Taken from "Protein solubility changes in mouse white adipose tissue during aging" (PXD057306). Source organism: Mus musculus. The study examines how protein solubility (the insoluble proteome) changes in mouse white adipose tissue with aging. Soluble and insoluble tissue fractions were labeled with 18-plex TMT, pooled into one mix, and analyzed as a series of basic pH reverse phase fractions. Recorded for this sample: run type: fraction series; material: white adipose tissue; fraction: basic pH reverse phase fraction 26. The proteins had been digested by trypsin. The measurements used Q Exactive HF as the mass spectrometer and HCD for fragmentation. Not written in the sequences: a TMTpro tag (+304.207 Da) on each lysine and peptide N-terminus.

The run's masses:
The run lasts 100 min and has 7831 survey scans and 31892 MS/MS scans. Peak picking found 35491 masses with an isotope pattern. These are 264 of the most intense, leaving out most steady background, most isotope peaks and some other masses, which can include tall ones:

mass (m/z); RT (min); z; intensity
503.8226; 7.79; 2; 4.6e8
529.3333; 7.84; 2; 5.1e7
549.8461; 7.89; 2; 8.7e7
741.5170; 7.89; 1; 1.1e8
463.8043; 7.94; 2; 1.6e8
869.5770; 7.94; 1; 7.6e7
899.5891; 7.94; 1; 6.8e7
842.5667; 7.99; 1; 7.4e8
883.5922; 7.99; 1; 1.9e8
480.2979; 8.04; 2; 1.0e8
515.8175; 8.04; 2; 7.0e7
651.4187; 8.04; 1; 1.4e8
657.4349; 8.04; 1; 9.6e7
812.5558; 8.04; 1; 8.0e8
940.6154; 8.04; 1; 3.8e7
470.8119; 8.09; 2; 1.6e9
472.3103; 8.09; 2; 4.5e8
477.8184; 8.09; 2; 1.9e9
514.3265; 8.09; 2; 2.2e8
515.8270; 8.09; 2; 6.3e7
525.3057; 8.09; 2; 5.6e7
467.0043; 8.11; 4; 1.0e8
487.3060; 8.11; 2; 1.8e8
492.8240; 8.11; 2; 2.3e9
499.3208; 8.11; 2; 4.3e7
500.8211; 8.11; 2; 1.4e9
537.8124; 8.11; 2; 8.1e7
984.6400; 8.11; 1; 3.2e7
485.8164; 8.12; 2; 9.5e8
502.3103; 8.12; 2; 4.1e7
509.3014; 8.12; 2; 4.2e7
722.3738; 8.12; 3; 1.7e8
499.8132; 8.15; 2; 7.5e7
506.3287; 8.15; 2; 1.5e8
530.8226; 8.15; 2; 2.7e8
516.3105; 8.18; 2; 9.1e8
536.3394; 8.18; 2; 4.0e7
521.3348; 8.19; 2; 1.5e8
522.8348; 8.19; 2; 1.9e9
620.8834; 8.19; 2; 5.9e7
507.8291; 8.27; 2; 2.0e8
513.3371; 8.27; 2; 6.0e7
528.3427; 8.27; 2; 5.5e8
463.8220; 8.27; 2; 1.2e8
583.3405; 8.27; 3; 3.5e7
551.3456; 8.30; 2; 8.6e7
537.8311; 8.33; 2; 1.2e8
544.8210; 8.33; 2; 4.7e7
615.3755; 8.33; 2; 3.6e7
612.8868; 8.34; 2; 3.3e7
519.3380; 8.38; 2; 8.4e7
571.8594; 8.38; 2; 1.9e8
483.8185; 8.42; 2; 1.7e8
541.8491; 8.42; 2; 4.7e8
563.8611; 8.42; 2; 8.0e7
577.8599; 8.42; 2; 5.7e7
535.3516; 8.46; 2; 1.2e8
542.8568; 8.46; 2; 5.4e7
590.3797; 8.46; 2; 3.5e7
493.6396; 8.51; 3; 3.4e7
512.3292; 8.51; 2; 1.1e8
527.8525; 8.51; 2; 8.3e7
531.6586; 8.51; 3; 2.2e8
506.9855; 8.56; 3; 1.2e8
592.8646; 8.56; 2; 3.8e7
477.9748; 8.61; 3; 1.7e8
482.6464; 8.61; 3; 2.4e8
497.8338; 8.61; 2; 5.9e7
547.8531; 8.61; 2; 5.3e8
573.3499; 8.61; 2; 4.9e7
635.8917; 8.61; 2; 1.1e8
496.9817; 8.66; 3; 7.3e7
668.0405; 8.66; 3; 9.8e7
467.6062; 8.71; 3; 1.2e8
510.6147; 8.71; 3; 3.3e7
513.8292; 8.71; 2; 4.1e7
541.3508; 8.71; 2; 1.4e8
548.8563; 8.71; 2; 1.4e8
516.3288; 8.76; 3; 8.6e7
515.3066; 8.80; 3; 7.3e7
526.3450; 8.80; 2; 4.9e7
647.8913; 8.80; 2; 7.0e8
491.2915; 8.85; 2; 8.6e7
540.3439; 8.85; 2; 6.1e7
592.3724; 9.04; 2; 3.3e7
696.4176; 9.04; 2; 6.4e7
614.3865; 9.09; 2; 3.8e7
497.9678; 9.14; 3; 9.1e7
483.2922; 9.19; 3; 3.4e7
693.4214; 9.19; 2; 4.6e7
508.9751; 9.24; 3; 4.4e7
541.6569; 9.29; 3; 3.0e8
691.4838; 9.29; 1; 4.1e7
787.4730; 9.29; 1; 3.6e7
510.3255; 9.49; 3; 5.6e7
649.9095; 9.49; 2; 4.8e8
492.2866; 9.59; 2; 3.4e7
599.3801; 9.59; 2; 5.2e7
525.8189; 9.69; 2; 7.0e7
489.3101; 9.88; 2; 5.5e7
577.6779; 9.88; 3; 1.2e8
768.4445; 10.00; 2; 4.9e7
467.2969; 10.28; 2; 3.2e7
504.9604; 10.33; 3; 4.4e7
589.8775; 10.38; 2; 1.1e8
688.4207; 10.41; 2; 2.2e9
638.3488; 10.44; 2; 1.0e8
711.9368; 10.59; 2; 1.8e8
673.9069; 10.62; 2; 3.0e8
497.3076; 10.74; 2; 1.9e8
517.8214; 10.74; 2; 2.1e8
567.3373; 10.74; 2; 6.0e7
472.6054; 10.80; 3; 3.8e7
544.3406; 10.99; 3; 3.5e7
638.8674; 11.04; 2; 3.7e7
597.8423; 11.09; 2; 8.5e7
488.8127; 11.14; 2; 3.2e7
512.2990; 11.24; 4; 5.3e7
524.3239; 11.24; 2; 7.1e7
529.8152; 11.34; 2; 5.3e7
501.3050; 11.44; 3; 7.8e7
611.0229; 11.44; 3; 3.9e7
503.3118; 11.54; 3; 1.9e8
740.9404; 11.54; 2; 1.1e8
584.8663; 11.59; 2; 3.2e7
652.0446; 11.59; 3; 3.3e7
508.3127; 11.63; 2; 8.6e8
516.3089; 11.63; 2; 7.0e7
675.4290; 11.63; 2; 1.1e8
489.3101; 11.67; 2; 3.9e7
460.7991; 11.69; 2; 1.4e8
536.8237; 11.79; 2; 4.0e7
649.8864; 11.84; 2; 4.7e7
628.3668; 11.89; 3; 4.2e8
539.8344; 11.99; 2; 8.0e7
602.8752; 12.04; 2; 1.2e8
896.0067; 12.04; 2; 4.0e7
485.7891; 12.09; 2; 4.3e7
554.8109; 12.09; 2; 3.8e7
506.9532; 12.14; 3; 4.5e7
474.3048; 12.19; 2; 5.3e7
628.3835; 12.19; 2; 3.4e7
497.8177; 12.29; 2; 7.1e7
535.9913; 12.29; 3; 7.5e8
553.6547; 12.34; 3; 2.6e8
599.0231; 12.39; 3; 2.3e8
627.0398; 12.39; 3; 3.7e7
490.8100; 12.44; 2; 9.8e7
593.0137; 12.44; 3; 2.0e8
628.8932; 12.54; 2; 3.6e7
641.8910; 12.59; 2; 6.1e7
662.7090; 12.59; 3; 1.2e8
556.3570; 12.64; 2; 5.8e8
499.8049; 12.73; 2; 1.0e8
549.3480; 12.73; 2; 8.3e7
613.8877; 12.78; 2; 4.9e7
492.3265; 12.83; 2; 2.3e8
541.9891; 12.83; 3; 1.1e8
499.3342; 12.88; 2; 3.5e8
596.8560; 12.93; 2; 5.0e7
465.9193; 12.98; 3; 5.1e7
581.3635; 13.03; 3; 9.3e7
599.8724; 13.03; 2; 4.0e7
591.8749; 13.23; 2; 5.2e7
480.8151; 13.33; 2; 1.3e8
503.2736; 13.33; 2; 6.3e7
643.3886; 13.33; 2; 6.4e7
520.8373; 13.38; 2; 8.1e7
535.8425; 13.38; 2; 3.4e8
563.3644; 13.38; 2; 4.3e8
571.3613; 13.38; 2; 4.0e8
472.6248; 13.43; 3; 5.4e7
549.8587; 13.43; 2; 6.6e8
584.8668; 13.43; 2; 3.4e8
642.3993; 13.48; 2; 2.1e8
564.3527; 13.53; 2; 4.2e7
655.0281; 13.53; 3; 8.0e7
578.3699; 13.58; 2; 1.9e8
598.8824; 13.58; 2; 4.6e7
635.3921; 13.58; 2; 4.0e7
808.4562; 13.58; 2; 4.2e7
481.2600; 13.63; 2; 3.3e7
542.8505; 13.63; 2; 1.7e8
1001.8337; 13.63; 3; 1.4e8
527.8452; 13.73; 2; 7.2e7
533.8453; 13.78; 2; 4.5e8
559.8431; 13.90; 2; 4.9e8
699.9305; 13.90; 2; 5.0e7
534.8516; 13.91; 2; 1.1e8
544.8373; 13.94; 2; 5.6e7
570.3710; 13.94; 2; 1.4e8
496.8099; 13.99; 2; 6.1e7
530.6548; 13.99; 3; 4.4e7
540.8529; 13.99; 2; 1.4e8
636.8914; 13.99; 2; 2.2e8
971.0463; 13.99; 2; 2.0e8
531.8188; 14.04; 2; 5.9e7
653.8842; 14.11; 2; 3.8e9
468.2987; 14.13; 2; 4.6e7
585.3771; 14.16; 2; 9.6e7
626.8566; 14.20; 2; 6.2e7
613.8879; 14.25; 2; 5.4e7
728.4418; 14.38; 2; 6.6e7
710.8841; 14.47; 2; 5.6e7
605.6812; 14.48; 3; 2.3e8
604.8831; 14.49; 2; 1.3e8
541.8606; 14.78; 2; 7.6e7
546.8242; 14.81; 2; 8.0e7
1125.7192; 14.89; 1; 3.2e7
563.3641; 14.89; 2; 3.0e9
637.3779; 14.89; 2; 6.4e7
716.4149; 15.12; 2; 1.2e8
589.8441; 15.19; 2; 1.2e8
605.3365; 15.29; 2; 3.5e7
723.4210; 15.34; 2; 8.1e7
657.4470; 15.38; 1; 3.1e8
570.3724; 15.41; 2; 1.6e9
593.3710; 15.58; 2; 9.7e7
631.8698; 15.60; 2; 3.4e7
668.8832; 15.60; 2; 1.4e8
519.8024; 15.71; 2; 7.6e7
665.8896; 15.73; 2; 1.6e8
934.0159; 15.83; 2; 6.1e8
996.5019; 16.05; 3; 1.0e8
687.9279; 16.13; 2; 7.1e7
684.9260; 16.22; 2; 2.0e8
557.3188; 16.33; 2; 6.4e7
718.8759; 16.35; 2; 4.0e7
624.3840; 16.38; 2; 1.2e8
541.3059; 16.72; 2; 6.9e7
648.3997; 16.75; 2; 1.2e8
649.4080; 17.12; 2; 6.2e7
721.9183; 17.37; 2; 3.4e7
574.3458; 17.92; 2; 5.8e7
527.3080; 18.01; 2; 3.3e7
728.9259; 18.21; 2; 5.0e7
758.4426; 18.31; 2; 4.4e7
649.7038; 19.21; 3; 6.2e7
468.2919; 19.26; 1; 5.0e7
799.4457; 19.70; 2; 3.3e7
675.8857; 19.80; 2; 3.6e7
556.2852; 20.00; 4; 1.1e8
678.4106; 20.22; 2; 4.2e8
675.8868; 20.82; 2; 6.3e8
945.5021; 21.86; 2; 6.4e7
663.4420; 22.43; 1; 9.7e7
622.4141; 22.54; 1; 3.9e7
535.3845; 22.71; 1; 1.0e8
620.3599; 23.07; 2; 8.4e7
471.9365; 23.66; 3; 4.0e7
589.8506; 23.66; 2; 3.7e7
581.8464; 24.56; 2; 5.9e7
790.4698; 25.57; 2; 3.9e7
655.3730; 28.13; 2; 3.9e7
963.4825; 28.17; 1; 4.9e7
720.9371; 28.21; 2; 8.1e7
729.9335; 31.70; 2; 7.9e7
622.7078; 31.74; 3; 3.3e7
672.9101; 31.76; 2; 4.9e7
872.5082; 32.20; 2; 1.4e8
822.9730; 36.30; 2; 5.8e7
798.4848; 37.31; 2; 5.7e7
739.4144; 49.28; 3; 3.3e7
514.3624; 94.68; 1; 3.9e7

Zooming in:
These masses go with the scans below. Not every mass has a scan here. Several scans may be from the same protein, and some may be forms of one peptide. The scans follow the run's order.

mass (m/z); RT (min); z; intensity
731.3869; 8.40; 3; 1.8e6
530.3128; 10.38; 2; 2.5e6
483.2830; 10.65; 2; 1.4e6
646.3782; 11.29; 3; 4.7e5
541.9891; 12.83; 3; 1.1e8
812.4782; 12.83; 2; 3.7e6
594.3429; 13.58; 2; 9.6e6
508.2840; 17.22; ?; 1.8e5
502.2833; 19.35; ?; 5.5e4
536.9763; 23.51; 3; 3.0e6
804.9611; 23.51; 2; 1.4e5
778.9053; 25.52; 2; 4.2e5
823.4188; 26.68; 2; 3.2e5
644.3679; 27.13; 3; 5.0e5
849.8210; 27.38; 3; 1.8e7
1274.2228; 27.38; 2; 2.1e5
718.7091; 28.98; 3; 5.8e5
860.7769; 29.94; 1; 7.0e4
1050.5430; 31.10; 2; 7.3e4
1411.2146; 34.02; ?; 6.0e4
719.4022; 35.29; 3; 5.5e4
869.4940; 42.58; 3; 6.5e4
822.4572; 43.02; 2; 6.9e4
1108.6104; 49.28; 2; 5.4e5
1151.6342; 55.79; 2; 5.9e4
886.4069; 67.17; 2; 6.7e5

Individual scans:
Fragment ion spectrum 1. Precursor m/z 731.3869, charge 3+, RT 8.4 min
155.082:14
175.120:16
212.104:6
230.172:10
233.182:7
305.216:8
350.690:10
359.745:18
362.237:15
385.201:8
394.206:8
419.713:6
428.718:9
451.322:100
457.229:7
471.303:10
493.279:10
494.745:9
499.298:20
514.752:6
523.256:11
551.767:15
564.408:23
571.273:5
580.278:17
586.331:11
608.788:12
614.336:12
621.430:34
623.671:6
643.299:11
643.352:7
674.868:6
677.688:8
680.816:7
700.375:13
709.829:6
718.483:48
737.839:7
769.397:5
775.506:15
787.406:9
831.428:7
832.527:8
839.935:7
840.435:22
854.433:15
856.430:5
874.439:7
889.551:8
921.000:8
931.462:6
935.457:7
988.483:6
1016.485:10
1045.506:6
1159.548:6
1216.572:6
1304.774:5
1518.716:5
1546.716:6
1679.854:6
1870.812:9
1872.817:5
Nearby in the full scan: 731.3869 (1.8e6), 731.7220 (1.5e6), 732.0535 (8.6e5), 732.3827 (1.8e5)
Interpreted peaks: {"155.082": "internal GP", "212.104": "internal GGP", "305.216": "tag ion", "350.690": "b5(2+)", "359.745": "y4(2+)", "362.237": "b1", "385.201": "b6-H2O(2+)", "394.206": "b6(2+)", "428.718": "b7-H2O(2+)", "451.322": "y1", "457.229": "b8-H2O(2+)", "471.303": "a2", "494.745": "b9(2+)", "499.298": "b2", "523.256": "b10(2+)", "551.767": "b11(2+)", "564.408": "y2", "571.273": "b12-H2O(2+)", "580.278": "b12(2+)", "586.331": "b3", "608.788": "b13(2+)", "621.430": "y3", "643.299": "b14-H2O(2+)", "643.352": "b4", "680.816": "b15(2+)", "700.375": "b5", "718.483": "y4", "737.839": "b17(2+)", "769.397": "b6-H2O", "775.506": "y5", "787.406": "b6", "832.527": "y6", "856.430": "b7-H2O", "874.439": "b7", "889.551": "y7", "931.462": "b8", "988.483": "b9", "1045.506": "b10", "1159.548": "b12", "1216.572": "b13"}
Match: GHSGGSSGGGGGGSGGGPGIK
Chance of being right: 99%
Source protein: Fibronectin type III domain-containing protein 3B (Fndc3b, Q6NWW9)

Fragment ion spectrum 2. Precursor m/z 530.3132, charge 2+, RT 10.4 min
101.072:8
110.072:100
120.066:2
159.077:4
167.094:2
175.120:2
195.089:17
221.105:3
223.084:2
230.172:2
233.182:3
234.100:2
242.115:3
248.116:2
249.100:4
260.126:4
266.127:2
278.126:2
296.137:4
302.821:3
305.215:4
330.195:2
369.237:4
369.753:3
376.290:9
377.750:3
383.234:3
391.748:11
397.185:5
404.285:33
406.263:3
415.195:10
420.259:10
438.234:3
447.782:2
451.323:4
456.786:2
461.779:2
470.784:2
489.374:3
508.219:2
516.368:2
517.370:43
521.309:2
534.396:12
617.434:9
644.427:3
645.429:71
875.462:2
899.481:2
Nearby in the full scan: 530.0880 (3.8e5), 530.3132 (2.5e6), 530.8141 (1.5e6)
Interpreted peaks: {"101.072": "Imm-Q", "110.072": "Imm-H", "120.066": "y1", "159.077": "internal GT", "167.094": "internal HG-CO", "195.089": "internal HG", "260.126": "y3-H2O", "266.127": "internal QH", "278.126": "internal HGT-H2O", "296.137": "internal HGT", "305.215": "tag ion", "376.290": "a1", "383.234": "b4-NH3(2+)", "391.748": "b4(2+)", "397.185": "y4-H2O", "404.285": "b1", "415.195": "y4", "420.259": "b5(2+)", "461.779": "b6-H2O(2+)", "470.784": "b6(2+)", "489.374": "a2", "517.370": "b2", "521.309": "parent-H2O(2+)", "617.434": "a3", "645.429": "b3"}
Match: VLQHGTT
Chance of being right: 95%
Source protein: Sperm acrosome-associated protein 9 (Spaca9, Q7TPM5)

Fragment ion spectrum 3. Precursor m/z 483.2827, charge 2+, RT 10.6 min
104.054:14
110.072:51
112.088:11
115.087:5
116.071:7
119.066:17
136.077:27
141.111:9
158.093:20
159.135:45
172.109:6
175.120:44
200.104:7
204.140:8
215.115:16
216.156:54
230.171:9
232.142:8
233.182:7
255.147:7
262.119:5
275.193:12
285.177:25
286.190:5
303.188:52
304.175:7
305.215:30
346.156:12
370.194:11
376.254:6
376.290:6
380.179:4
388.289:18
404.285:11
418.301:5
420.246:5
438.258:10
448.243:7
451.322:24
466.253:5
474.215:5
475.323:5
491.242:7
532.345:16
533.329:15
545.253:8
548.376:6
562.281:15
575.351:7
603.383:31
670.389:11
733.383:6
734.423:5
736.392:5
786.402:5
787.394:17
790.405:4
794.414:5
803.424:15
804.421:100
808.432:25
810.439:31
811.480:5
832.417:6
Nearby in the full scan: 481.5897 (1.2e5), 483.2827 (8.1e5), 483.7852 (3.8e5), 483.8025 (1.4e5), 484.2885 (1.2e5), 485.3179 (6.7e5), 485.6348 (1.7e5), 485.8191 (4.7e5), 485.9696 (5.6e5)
Interpreted peaks: {"104.054": "Imm-M", "112.088": "Imm-R-NH3", "158.093": "y1-NH3", "175.120": "y1", "200.104": "internal AGA", "215.115": "y2-NH3", "232.142": "y2", "305.215": "tag ion", "346.156": "y3-NH3", "376.290": "a1", "404.285": "b1", "474.215": "y5-NH3", "475.323": "b2", "491.242": "y5", "532.345": "b3", "545.253": "y6-NH3", "562.281": "y6", "603.383": "b4", "734.423": "b5"}
Match: VAGAMGR
Chance of being right: 99%
Source protein: SUN domain-containing protein 1 (Sun1, Q9D666)

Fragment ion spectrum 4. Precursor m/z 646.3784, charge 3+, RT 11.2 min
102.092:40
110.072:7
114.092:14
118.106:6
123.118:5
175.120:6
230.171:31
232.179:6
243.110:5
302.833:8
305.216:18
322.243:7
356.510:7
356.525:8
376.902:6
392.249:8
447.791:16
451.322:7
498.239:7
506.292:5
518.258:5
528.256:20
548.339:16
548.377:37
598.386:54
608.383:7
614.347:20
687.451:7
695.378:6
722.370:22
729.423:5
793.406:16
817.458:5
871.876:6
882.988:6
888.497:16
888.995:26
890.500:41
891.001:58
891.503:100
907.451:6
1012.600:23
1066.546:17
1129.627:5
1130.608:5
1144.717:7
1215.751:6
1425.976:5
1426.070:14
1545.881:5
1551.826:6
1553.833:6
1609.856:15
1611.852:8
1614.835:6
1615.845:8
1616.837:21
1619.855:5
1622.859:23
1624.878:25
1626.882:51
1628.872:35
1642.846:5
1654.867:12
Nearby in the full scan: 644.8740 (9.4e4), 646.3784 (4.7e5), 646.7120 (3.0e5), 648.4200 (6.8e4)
Interpreted peaks: {"305.216": "tag ion", "392.249": "b1", "451.322": "y1", "506.292": "b2", "548.377": "y2", "608.383": "y8(2+)", "687.451": "y3-NH3", "695.378": "b10(2+)", "722.370": "b4", "793.406": "b5", "907.451": "b6", "1144.717": "y7", "1215.751": "y8", "1545.881": "y11"}
Match: SNSEANQVVRPK
Chance of being right: 90%
Source protein: E3 ubiquitin-protein ligase UBR3 (Ubr3, Q5U430)

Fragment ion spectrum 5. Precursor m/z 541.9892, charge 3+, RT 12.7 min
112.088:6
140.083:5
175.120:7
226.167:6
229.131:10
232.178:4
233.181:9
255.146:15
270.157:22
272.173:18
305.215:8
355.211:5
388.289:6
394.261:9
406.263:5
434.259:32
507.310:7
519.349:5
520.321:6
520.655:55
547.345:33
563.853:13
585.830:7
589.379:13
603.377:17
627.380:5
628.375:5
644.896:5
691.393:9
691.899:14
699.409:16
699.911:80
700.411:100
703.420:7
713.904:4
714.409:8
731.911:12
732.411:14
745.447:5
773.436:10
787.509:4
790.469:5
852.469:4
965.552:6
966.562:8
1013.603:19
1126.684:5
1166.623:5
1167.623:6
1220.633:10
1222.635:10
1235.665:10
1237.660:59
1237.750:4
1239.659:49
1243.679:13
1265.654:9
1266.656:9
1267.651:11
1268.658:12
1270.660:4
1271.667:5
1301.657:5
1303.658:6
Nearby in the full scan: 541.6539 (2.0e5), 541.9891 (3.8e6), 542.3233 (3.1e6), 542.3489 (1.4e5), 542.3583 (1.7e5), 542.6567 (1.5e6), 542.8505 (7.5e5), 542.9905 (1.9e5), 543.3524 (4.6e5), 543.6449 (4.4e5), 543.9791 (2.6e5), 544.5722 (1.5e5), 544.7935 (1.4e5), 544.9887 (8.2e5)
Interpreted peaks: {"112.088": "Imm-R-NH3", "175.120": "y1", "255.146": "y2-NH3", "272.173": "y2", "305.215": "tag ion", "355.211": "y3-CH4SO", "406.263": "a1", "434.259": "b1", "519.349": "a2", "520.655": "parent-CH4SO(3+)", "547.345": "b2", "603.377": "b5(2+)", "745.447": "a4", "773.436": "b4"}
Match: ELPEKM[Oxidation]PR
Chance of being right: 99%
Source protein: Decorin (Dcn, P28654)

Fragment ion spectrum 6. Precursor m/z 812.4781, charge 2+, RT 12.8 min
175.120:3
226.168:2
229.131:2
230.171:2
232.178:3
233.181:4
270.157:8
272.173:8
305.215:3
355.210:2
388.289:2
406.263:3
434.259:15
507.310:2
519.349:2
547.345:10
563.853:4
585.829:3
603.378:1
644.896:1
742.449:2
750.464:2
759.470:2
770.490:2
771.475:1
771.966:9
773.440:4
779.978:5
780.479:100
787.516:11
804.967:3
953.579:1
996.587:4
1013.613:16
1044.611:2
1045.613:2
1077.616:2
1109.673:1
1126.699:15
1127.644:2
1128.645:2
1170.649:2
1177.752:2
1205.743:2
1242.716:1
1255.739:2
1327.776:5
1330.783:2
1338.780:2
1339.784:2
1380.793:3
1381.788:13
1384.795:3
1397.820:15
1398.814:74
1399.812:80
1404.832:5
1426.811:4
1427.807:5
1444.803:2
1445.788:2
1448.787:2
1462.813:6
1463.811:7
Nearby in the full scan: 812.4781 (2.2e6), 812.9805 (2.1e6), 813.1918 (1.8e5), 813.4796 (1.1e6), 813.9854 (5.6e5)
Same neutral mass as scan 5, at another charge and at about the same time. Recurring here: that scan's b1, b2, b4, b5(2+), y1 and y2.
Interpreted peaks: {"175.120": "y1", "272.173": "y2", "305.215": "tag ion", "355.210": "y3-CH4SO", "406.263": "a1", "434.259": "b1", "519.349": "a2", "547.345": "b2", "603.378": "b5(2+)", "773.440": "b4", "780.479": "parent-CH4SO(2+)", "787.516": "y4-CH4SO", "1013.613": "y6-CH4SO", "1077.616": "y6", "1126.699": "y7-CH4SO", "1177.752": "a5", "1205.743": "b5"}
Match: ELPEKM[Oxidation]PR
Chance of being right: 90%
Source protein: Decorin (Dcn, P28654)

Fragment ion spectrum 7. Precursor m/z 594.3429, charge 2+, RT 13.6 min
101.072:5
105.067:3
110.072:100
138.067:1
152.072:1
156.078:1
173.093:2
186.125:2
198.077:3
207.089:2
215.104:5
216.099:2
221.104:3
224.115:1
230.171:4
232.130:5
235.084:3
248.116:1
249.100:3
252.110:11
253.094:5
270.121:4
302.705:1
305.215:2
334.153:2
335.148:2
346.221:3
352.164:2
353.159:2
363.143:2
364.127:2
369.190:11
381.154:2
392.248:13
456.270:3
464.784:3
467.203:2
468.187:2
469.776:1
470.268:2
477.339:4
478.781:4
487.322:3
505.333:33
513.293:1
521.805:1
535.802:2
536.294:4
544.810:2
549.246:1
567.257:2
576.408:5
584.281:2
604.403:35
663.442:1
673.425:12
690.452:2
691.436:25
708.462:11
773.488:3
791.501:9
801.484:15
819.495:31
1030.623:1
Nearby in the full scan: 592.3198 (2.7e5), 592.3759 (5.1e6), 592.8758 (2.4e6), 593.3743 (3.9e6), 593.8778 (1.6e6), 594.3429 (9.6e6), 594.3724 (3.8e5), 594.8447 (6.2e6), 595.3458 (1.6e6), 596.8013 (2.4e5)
Interpreted peaks: {"101.072": "Imm-Q", "110.072": "Imm-H", "215.104": "y2-NH3", "216.099": "internal SQ", "224.115": "internal HN-CO", "232.130": "y2", "252.110": "internal HN", "305.215": "tag ion", "335.148": "internal SQH-H2O", "352.164": "y3-NH3", "353.159": "internal SQH", "369.190": "y3", "392.248": "b1", "467.203": "internal SQHN", "469.776": "b6-H2O(2+)", "470.268": "b6-NH3(2+)", "477.339": "a2", "478.781": "b6(2+)", "487.322": "b2-H2O", "505.333": "b2", "535.802": "b7(2+)", "567.257": "y5-NH3", "576.408": "a3", "584.281": "y5", "604.403": "b3", "663.442": "a4", "673.425": "b4-H2O", "691.436": "b4", "791.501": "a5", "801.484": "b5-H2O", "819.495": "b5"}
Match: SLVSQHNV
Chance of being right: 99%
Source protein: Complement factor I (Cfi, Q61129)

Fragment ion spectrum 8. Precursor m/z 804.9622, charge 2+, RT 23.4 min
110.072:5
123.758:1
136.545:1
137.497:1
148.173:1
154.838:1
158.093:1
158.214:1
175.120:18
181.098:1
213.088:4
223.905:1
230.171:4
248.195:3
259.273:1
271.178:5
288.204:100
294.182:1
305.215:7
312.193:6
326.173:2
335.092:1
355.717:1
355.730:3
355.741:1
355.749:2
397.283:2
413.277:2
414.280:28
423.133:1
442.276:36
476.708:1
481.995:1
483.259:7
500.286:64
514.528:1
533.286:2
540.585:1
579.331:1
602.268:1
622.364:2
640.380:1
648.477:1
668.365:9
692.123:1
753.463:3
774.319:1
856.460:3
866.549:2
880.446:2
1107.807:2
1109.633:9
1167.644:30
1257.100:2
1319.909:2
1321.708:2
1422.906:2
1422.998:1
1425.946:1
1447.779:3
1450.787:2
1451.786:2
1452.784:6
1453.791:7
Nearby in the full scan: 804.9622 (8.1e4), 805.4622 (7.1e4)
Interpreted peaks: {"110.072": "Imm-H", "158.093": "y1-NH3", "175.120": "y1", "213.088": "internal DP", "271.178": "y2-NH3", "288.204": "y2", "294.182": "internal PTL-H2O", "305.215": "tag ion", "312.193": "internal PTL", "326.173": "internal PDL", "414.280": "a1", "442.276": "b1", "483.259": "y4-NH3", "500.286": "y4", "622.364": "b3-H2O", "640.380": "b3", "668.365": "internal PTLLQD", "753.463": "b4", "856.460": "y7", "866.549": "b5", "1109.633": "b7", "1167.644": "y10", "1321.708": "b9"}
Match: HPTLLQDPDLR
Chance of being right: 99%
Source protein: Sorting nexin-2 (Snx2, Q9CWK8)

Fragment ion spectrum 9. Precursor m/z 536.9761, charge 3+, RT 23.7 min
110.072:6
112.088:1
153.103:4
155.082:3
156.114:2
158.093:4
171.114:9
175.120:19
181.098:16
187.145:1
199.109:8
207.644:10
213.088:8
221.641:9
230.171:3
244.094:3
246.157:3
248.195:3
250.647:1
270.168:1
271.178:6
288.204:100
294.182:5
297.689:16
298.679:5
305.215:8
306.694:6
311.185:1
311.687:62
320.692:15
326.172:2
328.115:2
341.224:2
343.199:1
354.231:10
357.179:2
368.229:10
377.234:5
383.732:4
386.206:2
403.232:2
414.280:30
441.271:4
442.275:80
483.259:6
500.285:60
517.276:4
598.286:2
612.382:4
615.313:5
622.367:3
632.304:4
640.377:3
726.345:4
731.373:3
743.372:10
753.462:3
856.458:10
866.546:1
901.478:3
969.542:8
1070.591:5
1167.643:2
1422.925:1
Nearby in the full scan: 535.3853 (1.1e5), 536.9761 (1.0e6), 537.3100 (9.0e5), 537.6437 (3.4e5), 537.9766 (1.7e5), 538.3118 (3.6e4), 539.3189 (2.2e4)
Same neutral mass as scan 8, at another charge and at about the same time. The peaks in common include that scan's b3, b4, b5, y1, y2, y4, y7 and y10.
Interpreted peaks: {"110.072": "Imm-H", "112.088": "Imm-R-NH3", "158.093": "y1-NH3", "171.114": "internal PT-CO", "175.120": "y1", "181.098": "internal PT-H2O", "199.109": "internal PT", "213.088": "internal DP", "221.641": "b1(2+)", "244.094": "internal QD", "250.647": "y4(2+)", "270.168": "b2(2+)", "271.178": "y2-NH3", "288.204": "y2", "305.215": "tag ion", "311.687": "b3-H2O(2+)", "320.692": "b3(2+)", "326.172": "internal PDL", "328.115": "internal DPD", "357.179": "internal LQD", "368.229": "b4-H2O(2+)", "377.234": "b4(2+)", "386.206": "y3-NH3", "403.232": "y3", "414.280": "a1", "442.275": "b1", "483.259": "y4-NH3", "500.285": "y4", "598.286": "y5-NH3", "612.382": "a3", "615.313": "y5", "622.367": "b3-H2O", "640.377": "b3", "726.345": "y6-NH3", "743.372": "y6", "753.462": "b4", "856.458": "y7", "866.546": "b5", "969.542": "y8", "1070.591": "y9", "1167.643": "y10"}
Match: HPTLLQDPDLR
Chance of being right: 99%
Source protein: Sorting nexin-2 (Snx2, Q9CWK8)

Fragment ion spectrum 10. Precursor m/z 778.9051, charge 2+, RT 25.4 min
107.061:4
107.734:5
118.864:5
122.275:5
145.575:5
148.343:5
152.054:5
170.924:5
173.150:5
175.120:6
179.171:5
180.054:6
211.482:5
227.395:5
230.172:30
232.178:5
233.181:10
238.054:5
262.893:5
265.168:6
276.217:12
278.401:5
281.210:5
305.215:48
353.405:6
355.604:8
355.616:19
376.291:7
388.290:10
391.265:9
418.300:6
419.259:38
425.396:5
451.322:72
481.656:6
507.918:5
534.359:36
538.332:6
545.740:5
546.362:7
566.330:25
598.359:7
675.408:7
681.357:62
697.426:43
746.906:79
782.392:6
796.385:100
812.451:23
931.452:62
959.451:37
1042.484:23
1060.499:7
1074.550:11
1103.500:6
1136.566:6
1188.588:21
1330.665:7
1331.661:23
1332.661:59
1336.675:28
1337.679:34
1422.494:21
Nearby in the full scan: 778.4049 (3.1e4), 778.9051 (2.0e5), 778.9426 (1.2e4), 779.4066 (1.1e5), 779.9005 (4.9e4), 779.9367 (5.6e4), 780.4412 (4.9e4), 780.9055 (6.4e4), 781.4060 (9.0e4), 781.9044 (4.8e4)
Interpreted peaks: {"305.215": "tag ion", "391.265": "a1", "419.259": "b1", "451.322": "y1", "534.359": "y2-CH4SO", "538.332": "a2", "566.330": "b2", "598.359": "y2", "681.357": "b3", "697.426": "y3-CH4SO", "746.906": "parent-CH4SO(2+)", "796.385": "b4", "812.451": "y4-CH4SO", "931.452": "a5", "959.451": "b5", "1042.484": "b6-CH4SO", "1074.550": "y6-CH4SO"}
Match: NFDDYM[Oxidation]K
Chance of being right: 75%
Other candidates: something unlisted, 25%
Source protein: Fatty acid-binding protein, adipocyte (Fabp4, P04117) (or a close relative), if the peptide is right

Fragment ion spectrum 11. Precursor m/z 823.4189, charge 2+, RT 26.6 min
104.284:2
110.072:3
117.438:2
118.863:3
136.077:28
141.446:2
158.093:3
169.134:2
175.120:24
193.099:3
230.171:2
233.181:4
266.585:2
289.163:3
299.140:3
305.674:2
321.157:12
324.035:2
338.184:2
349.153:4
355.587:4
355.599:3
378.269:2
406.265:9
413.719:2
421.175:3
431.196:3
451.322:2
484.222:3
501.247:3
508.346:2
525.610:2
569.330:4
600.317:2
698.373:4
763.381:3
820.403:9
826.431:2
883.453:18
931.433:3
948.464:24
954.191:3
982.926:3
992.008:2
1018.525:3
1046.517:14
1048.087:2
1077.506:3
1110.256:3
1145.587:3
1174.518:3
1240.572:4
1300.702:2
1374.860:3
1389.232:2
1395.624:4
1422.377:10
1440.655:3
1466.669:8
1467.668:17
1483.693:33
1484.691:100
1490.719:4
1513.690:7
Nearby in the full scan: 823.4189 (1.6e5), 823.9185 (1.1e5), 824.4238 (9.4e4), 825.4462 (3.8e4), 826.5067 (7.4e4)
Interpreted peaks: {"136.077": "Imm-Y", "158.093": "y1-NH3", "175.120": "y1", "321.157": "y2-NH3", "338.184": "y2", "349.153": "internal QGY", "378.269": "a1", "406.265": "b1", "421.175": "internal YEQ", "484.222": "y3-NH3", "501.247": "y3", "569.330": "b2", "600.317": "y4", "698.373": "b3", "763.381": "y5", "820.403": "y6", "826.431": "b4", "883.453": "b5", "931.433": "y7-NH3", "948.464": "y7", "1018.525": "a6", "1046.517": "b6", "1077.506": "y8", "1145.587": "b7", "1240.572": "y9"}
Match: TYEQGYVYYR
Chance of being right: 99%
Source protein: Lysyl oxidase homolog 1 (Loxl1, P97873)

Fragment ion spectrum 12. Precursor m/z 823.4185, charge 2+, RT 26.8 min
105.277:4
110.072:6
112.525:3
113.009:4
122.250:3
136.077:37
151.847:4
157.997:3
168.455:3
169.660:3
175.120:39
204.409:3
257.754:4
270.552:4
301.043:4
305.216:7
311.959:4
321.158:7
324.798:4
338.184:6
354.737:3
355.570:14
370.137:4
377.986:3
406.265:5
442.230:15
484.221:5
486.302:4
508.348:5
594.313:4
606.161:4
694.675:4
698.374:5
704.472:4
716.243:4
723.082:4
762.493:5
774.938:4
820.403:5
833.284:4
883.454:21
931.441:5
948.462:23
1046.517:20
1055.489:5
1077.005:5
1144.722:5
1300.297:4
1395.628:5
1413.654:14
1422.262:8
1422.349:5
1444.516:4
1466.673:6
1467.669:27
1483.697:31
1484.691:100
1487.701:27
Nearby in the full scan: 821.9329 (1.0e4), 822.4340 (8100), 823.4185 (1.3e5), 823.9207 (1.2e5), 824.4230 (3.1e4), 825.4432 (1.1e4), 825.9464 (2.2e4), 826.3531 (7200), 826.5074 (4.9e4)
Same precursor as scan 11 and at about the same time. Shared peaks include that scan's b1, b3, b5, b6, y1, y2, y6 and y7.
Interpreted peaks: {"136.077": "Imm-Y", "175.120": "y1", "305.216": "tag ion", "321.158": "y2-NH3", "338.184": "y2", "406.265": "b1", "484.221": "y3-NH3", "698.374": "b3", "820.403": "y6", "883.454": "b5", "931.441": "y7-NH3", "948.462": "y7", "1046.517": "b6"}
Match: TYEQGYVYYR
Chance of being right: 99%
Source protein: Lysyl oxidase homolog 1 (Loxl1, P97873)

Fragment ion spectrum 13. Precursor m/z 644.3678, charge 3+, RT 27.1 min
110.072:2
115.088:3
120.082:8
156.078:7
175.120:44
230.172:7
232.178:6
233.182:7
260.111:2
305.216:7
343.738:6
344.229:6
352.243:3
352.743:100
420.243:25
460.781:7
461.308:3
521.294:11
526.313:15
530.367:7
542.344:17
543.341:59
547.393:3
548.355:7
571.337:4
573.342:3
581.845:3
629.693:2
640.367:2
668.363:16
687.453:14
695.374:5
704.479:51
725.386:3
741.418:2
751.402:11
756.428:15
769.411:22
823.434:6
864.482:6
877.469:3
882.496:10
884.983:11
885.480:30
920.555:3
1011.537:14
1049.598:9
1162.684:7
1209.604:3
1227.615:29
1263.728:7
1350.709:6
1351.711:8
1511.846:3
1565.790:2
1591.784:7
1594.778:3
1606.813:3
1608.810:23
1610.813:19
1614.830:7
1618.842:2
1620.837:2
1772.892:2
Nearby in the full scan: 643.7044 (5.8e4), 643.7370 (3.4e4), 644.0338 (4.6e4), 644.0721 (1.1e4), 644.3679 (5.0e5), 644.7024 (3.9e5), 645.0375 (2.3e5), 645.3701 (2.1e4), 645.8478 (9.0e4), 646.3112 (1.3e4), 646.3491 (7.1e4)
Interpreted peaks: {"120.082": "Imm-F", "175.120": "y1", "305.216": "tag ion", "344.229": "y3-NH3(2+)", "352.743": "y3(2+)", "420.243": "b1", "460.781": "y5(2+)", "521.294": "b2", "530.367": "internal PK", "581.845": "y7(2+)", "640.367": "a3", "668.363": "b3", "687.453": "y3-NH3", "704.479": "y3", "741.418": "a4", "751.402": "b4-H2O", "756.428": "y10(2+)", "769.411": "b4", "864.482": "b5-H2O", "882.496": "b5", "920.555": "y5", "1011.537": "b6", "1049.598": "y6", "1162.684": "y7", "1209.604": "b8-H2O", "1227.615": "b8", "1263.728": "y8", "1511.846": "y10"}
Match: DTFTIETDPKR
Chance of being right: 99%
Source protein: Cadherin-5 (Cdh5, P55284)

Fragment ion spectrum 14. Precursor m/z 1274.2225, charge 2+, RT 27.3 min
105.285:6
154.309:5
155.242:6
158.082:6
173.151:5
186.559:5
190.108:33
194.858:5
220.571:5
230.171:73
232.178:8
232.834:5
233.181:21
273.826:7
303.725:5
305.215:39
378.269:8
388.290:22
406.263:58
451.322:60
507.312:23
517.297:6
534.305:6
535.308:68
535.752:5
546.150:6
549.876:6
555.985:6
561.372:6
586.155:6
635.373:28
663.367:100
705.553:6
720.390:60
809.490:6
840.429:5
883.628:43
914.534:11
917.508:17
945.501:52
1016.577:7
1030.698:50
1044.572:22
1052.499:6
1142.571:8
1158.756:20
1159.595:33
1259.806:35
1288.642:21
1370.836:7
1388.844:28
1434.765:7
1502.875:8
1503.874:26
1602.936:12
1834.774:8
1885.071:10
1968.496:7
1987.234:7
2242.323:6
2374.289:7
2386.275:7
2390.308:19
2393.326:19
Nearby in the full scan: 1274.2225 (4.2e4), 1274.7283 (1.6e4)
Interpreted peaks: {"305.215": "tag ion", "378.269": "a1", "406.263": "b1", "451.322": "y1", "507.312": "a2", "517.297": "b2-H2O", "535.308": "b2", "635.373": "a3", "663.367": "b3", "720.390": "b4", "809.490": "internal TQFK", "883.628": "y2", "914.534": "y10(2+)", "917.508": "a6", "945.501": "b6", "1016.577": "a7", "1030.698": "y3", "1044.572": "b7", "1142.571": "b8-NH3", "1158.756": "y4", "1159.595": "b8", "1259.806": "y5", "1288.642": "b9", "1370.836": "y6-H2O", "1388.844": "y6", "1503.874": "y7", "1602.936": "y8", "1885.071": "y11"}
Match: TEQGPQVDETQFKK
Chance of being right: 99%
Source protein: Aldehyde dehydrogenase, mitochondrial (Aldh2, P47738)

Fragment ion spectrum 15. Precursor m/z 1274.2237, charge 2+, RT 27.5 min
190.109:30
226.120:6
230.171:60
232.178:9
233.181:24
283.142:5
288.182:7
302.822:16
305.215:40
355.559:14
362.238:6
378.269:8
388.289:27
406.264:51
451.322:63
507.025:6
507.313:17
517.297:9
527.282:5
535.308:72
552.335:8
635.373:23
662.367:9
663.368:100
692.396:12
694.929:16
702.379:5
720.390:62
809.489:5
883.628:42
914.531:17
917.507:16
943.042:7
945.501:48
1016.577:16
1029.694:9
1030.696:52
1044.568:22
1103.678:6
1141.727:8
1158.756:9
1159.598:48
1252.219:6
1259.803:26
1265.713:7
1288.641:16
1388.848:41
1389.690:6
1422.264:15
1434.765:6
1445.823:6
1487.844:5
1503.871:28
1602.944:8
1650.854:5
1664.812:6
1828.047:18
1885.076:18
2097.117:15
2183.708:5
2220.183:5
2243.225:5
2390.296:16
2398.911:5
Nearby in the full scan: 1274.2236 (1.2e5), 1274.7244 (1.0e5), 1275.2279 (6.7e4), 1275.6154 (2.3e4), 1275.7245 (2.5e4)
Same precursor as scan 14 and at about the same time. Recurring here: scan 14's y3, y4, y5, y6, y7, y8, y10(2+) and y11.
Interpreted peaks: {"226.120": "internal PQ", "283.142": "internal QGP", "305.215": "tag ion", "378.269": "a1", "406.264": "b1", "451.322": "y1", "507.313": "a2", "517.297": "b2-H2O", "535.308": "b2", "635.373": "a3", "663.368": "b3", "692.396": "a4", "702.379": "b4-H2O", "720.390": "b4", "809.489": "internal TQFK", "883.628": "y2", "914.531": "y10(2+)", "917.507": "a6", "943.042": "y11(2+)", "945.501": "b6", "1016.577": "a7", "1030.696": "y3", "1044.568": "b7", "1141.727": "y4-NH3", "1158.756": "y4", "1159.598": "b8", "1259.803": "y5", "1265.713": "parent-NH3(2+)", "1288.641": "b9", "1388.848": "y6", "1389.690": "b10", "1503.871": "y7", "1602.944": "y8", "1664.812": "b12", "1828.047": "y10", "1885.076": "y11", "2097.117": "b13"}
Match: TEQGPQVDETQFKK
Chance of being right: 99%
Source protein: Aldehyde dehydrogenase, mitochondrial (Aldh2, P47738)

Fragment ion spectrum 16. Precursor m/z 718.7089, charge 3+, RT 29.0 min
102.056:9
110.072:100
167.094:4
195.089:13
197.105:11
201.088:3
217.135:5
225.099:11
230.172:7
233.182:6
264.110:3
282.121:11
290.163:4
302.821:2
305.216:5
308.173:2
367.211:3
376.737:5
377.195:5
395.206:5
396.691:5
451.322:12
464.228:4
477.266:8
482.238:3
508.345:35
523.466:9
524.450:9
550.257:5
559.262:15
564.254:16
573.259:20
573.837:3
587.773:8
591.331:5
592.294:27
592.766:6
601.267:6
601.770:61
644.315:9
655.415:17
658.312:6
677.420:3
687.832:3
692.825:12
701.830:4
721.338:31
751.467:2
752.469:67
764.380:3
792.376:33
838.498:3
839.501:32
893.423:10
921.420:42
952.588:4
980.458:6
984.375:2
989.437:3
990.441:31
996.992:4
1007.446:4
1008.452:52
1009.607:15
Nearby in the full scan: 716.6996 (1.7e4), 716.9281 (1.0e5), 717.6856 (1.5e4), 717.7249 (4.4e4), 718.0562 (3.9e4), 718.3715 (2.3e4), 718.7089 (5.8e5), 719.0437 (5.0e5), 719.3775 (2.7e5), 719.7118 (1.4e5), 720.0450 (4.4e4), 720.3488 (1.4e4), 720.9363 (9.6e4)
Interpreted peaks: {"102.056": "Imm-E", "110.072": "Imm-H", "167.094": "internal HG-CO", "195.089": "internal HG", "197.105": "internal SH-CO", "201.088": "internal EA", "225.099": "internal SH", "264.110": "internal SHG-H2O", "282.121": "internal SHG", "305.216": "tag ion", "308.173": "internal HGL", "376.737": "y4(2+)", "395.206": "internal SHGL", "451.322": "y1", "477.266": "b2", "508.345": "y2", "564.254": "b8-H2O(2+)", "573.259": "b8(2+)", "573.837": "y8(2+)", "592.294": "b3", "592.766": "b9-H2O(2+)", "601.770": "b9(2+)", "655.415": "y3", "658.312": "b10(2+)", "692.825": "b11-H2O(2+)", "701.830": "b11(2+)", "721.338": "b4", "752.469": "y4", "764.380": "a5", "792.376": "b5", "839.501": "y5", "893.423": "a6", "921.420": "b6", "952.588": "y6", "980.458": "a7", "990.441": "b7-H2O", "1008.452": "b7", "1009.607": "y7"}
Match: GDDEAESHGLSPFGK
Chance of being right: 99%
Source protein: Dipeptidase 1 (Dpep1, P31428)

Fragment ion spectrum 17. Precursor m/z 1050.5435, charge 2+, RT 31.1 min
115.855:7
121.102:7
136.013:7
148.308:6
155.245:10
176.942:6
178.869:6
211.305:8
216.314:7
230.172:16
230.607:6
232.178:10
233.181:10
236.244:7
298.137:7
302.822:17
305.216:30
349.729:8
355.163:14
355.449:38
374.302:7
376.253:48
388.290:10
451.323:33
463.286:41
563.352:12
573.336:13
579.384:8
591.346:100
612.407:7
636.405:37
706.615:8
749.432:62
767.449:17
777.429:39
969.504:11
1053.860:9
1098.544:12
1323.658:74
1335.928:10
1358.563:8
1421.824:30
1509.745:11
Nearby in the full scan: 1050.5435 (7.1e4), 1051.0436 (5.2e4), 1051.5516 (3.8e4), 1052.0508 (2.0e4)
Interpreted peaks: {"305.216": "tag ion", "355.163": "internal PQE", "376.253": "b1", "451.323": "y1", "463.286": "b2", "563.352": "a3", "573.336": "b3-H2O", "579.384": "y2", "591.346": "b3", "636.405": "y3", "749.432": "y4-H2O", "767.449": "y4", "777.429": "b4", "969.504": "y6", "1098.544": "y7", "1323.658": "y9", "1509.745": "y10"}
Match: ASQWPQESDMGQK
Chance of being right: 99%
Source protein: SUN domain-containing protein 1 (Sun1, Q9D666)

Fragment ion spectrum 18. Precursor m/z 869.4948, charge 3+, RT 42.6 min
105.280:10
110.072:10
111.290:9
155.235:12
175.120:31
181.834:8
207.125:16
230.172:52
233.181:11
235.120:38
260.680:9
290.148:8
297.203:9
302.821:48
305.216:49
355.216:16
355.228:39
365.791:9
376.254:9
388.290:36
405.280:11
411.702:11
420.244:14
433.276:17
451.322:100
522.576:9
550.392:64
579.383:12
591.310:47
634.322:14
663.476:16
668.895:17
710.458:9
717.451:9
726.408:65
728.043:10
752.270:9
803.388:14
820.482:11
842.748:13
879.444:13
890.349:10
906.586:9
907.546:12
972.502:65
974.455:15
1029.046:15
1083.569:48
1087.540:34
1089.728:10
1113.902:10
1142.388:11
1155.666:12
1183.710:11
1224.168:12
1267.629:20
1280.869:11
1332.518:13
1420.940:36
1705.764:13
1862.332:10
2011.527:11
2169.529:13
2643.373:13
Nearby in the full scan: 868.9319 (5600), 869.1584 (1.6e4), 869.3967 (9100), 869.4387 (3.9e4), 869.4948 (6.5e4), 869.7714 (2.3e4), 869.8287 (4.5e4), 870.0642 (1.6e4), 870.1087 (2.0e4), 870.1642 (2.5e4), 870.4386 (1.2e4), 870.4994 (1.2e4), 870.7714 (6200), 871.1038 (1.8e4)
Interpreted peaks: {"305.216": "tag ion", "405.280": "a1", "433.276": "b1", "451.322": "y1", "550.392": "y2", "663.476": "y3", "668.895": "b7(2+)", "726.408": "b8(2+)", "907.546": "y5", "972.502": "b12(2+)", "1029.046": "b13(2+)", "1155.666": "y7"}
Match: QKPSSAEDFTEDIVK
Chance of being right: 99%
Source protein: ATP-dependent DNA helicase Q1 (Recql, Q9Z129)

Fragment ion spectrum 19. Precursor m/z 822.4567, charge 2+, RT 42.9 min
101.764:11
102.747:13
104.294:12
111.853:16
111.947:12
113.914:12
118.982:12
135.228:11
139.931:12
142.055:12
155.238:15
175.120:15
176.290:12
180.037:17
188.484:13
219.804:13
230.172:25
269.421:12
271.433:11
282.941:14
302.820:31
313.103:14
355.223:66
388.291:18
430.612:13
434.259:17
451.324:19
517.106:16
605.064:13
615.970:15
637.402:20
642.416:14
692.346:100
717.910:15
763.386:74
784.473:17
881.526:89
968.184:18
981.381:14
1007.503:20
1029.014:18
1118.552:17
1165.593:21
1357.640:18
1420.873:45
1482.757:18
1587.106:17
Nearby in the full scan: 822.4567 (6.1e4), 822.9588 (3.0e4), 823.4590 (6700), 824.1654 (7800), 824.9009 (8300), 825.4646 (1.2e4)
Interpreted peaks: {"434.259": "b1", "451.324": "y1", "637.402": "y2", "692.346": "b3", "763.386": "b4", "784.473": "y3", "881.526": "y4", "1007.503": "b6"}
Match: EEEAPFWK
Chance of being right: 99%
Source protein: Uncharacterized protein C1orf198 homolog (Q8C3W1)

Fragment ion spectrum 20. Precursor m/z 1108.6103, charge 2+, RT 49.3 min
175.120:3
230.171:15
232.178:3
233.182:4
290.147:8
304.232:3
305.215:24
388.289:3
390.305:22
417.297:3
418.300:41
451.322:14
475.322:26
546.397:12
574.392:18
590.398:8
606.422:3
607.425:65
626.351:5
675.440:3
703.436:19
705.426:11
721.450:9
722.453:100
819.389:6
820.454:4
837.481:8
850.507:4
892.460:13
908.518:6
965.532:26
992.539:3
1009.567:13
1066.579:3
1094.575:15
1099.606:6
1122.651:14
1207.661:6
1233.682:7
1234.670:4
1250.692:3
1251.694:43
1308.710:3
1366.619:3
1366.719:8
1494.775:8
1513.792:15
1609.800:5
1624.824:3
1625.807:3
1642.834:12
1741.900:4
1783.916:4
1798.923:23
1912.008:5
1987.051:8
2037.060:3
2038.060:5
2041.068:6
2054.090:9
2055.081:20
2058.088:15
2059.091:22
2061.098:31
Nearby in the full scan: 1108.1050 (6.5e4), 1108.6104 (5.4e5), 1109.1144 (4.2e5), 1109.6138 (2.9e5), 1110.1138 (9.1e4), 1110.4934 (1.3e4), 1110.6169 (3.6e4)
Interpreted peaks: {"305.215": "tag ion", "390.305": "a1", "418.300": "b1", "451.322": "y1", "475.322": "b2", "546.397": "a3", "574.392": "b3", "590.398": "y2-NH3", "607.425": "y2", "626.351": "y8(2+)", "675.440": "a4", "703.436": "b4", "705.426": "y3-NH3", "722.453": "y3", "820.454": "y4-NH3", "837.481": "y4", "850.507": "b5", "908.518": "y5", "965.532": "b6", "992.539": "y6-NH3", "1009.567": "y6", "1066.579": "a7", "1094.575": "b7", "1099.606": "parent-H2O(2+)", "1122.651": "y7", "1207.661": "b8", "1233.682": "y8-H2O", "1234.670": "y8-NH3", "1251.694": "y8", "1308.710": "b9", "1366.719": "y9", "1494.775": "b11", "1513.792": "y10", "1609.800": "b12", "1624.824": "y11-H2O", "1625.807": "y11-NH3", "1642.834": "y11", "1741.900": "y12", "1798.923": "y13"}
Match: LGVEFDEITADDRK
Chance of being right: 99%
Source protein: Fatty acid-binding protein, adipocyte (Fabp4, P04117)

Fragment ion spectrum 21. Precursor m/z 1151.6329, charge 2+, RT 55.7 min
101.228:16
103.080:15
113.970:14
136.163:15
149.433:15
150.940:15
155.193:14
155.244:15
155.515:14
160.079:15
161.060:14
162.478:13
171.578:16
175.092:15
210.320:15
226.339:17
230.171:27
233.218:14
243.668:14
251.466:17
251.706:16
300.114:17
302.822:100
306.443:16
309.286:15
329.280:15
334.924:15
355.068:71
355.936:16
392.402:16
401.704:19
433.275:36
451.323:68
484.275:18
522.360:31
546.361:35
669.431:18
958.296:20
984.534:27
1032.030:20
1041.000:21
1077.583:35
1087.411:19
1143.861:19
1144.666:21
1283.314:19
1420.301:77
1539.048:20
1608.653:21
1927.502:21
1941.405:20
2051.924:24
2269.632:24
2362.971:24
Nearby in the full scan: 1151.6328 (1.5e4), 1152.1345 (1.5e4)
Interpreted peaks: {"433.275": "b1", "451.323": "y1", "522.360": "y2", "546.361": "b2", "669.431": "y3", "984.534": "y6", "1077.583": "b7"}
Match: QLLDTSDIQGEEFAK
Chance of being right: 99%
Source protein: Receptor-interacting serine/threonine-protein kinase 2 (Ripk2, P58801)

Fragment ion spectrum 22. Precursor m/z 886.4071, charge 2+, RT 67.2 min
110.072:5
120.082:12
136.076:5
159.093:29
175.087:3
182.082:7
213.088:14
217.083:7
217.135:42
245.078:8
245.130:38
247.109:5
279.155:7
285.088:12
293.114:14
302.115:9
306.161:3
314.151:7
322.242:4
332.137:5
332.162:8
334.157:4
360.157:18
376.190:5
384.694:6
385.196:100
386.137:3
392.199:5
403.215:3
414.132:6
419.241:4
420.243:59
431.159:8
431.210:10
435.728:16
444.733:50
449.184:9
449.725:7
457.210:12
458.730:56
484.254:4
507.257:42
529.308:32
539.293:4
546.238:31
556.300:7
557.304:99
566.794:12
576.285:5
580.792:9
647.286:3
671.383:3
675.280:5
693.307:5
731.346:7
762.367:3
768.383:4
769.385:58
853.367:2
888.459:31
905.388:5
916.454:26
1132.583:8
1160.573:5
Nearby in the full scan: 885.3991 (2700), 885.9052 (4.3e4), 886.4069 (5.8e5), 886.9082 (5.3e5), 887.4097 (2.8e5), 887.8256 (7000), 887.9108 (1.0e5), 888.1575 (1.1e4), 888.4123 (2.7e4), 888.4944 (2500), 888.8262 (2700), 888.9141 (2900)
Interpreted peaks: {"110.072": "Imm-H", "120.082": "Imm-F", "136.076": "Imm-Y", "159.093": "Imm-W", "182.082": "y1", "213.088": "internal PD", "217.083": "internal DE-CO", "217.135": "internal FP-CO", "245.078": "internal DE", "245.130": "internal FP", "293.114": "y2-H2O", "302.115": "internal WD", "306.161": "internal FW-CO", "334.157": "internal FW", "360.157": "internal PDF", "392.199": "internal FPF", "420.243": "b1", "431.159": "internal WDE", "431.210": "internal PFW", "449.184": "internal FWD", "449.725": "b5-H2O(2+)", "457.210": "internal PDFP", "458.730": "b5(2+)", "507.257": "b6(2+)", "529.308": "a2", "539.293": "b2-H2O", "546.238": "internal PFWD", "557.304": "b2", "580.792": "b7(2+)", "675.280": "internal PFWDE", "731.346": "b9(2+)", "769.385": "b4", "888.459": "a5", "916.454": "b5", "1132.583": "a7", "1160.573": "b7"}
Match: DHPDFPFWDEY
Chance of being right: 99%
Source protein: Estradiol 17 beta-dehydrogenase 5 (Akr1c6, P70694)

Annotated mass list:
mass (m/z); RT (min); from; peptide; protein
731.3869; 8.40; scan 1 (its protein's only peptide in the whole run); GHSGGSSGGGGGGSGGGPGIK; Fndc3b (rests on one peptide)
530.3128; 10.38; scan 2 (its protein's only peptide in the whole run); VLQHGTT; Spaca9 (rests on one peptide)
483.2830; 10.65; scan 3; VAGAMGR; Sun1
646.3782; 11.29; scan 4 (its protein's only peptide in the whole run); SNSEANQVVRPK; Ubr3 (rests on one peptide)
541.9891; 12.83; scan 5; ELPEKM[Oxidation]PR; Dcn
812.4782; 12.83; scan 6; ELPEKM[Oxidation]PR; Dcn
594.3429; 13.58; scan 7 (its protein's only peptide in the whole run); SLVSQHNV; Cfi (rests on one peptide)
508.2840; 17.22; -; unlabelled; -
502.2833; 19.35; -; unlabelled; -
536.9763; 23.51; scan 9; HPTLLQDPDLR; Snx2
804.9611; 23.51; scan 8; HPTLLQDPDLR; Snx2
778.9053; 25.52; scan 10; NFDDYM[Oxidation]K (uncertain); Fabp4 (or a close relative), if the peptide is right
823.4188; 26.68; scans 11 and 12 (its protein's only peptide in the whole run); TYEQGYVYYR; Loxl1 (rests on one peptide)
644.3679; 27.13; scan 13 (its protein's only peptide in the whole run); DTFTIETDPKR; Cdh5 (rests on one peptide)
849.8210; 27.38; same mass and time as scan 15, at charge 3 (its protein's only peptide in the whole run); TEQGPQVDETQFKK; Aldh2 (rests on one peptide)
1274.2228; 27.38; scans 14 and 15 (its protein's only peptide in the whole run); TEQGPQVDETQFKK; Aldh2 (rests on one peptide)
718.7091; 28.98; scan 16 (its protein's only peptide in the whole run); GDDEAESHGLSPFGK; Dpep1 (rests on one peptide)
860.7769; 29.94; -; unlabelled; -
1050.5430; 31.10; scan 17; ASQWPQESDMGQK; Sun1
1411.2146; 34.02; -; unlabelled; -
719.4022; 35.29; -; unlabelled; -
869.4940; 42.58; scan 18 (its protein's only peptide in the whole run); QKPSSAEDFTEDIVK; Recql (rests on one peptide)
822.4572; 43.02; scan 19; EEEAPFWK; Uncharacterized protein C1orf198 homolog (Q8C3W1)
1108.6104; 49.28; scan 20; LGVEFDEITADDRK; Fabp4
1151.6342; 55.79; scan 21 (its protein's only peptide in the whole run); QLLDTSDIQGEEFAK; Ripk2 (rests on one peptide)
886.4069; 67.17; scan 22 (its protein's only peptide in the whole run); DHPDFPFWDEY; Akr1c6 (rests on one peptide)

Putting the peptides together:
- Scans 3 and 17: 2 peptides of SUN domain-containing protein 1 (Sun1, Q9D666). These scans cover residues 332-338 and 481-493 of its 913 residues.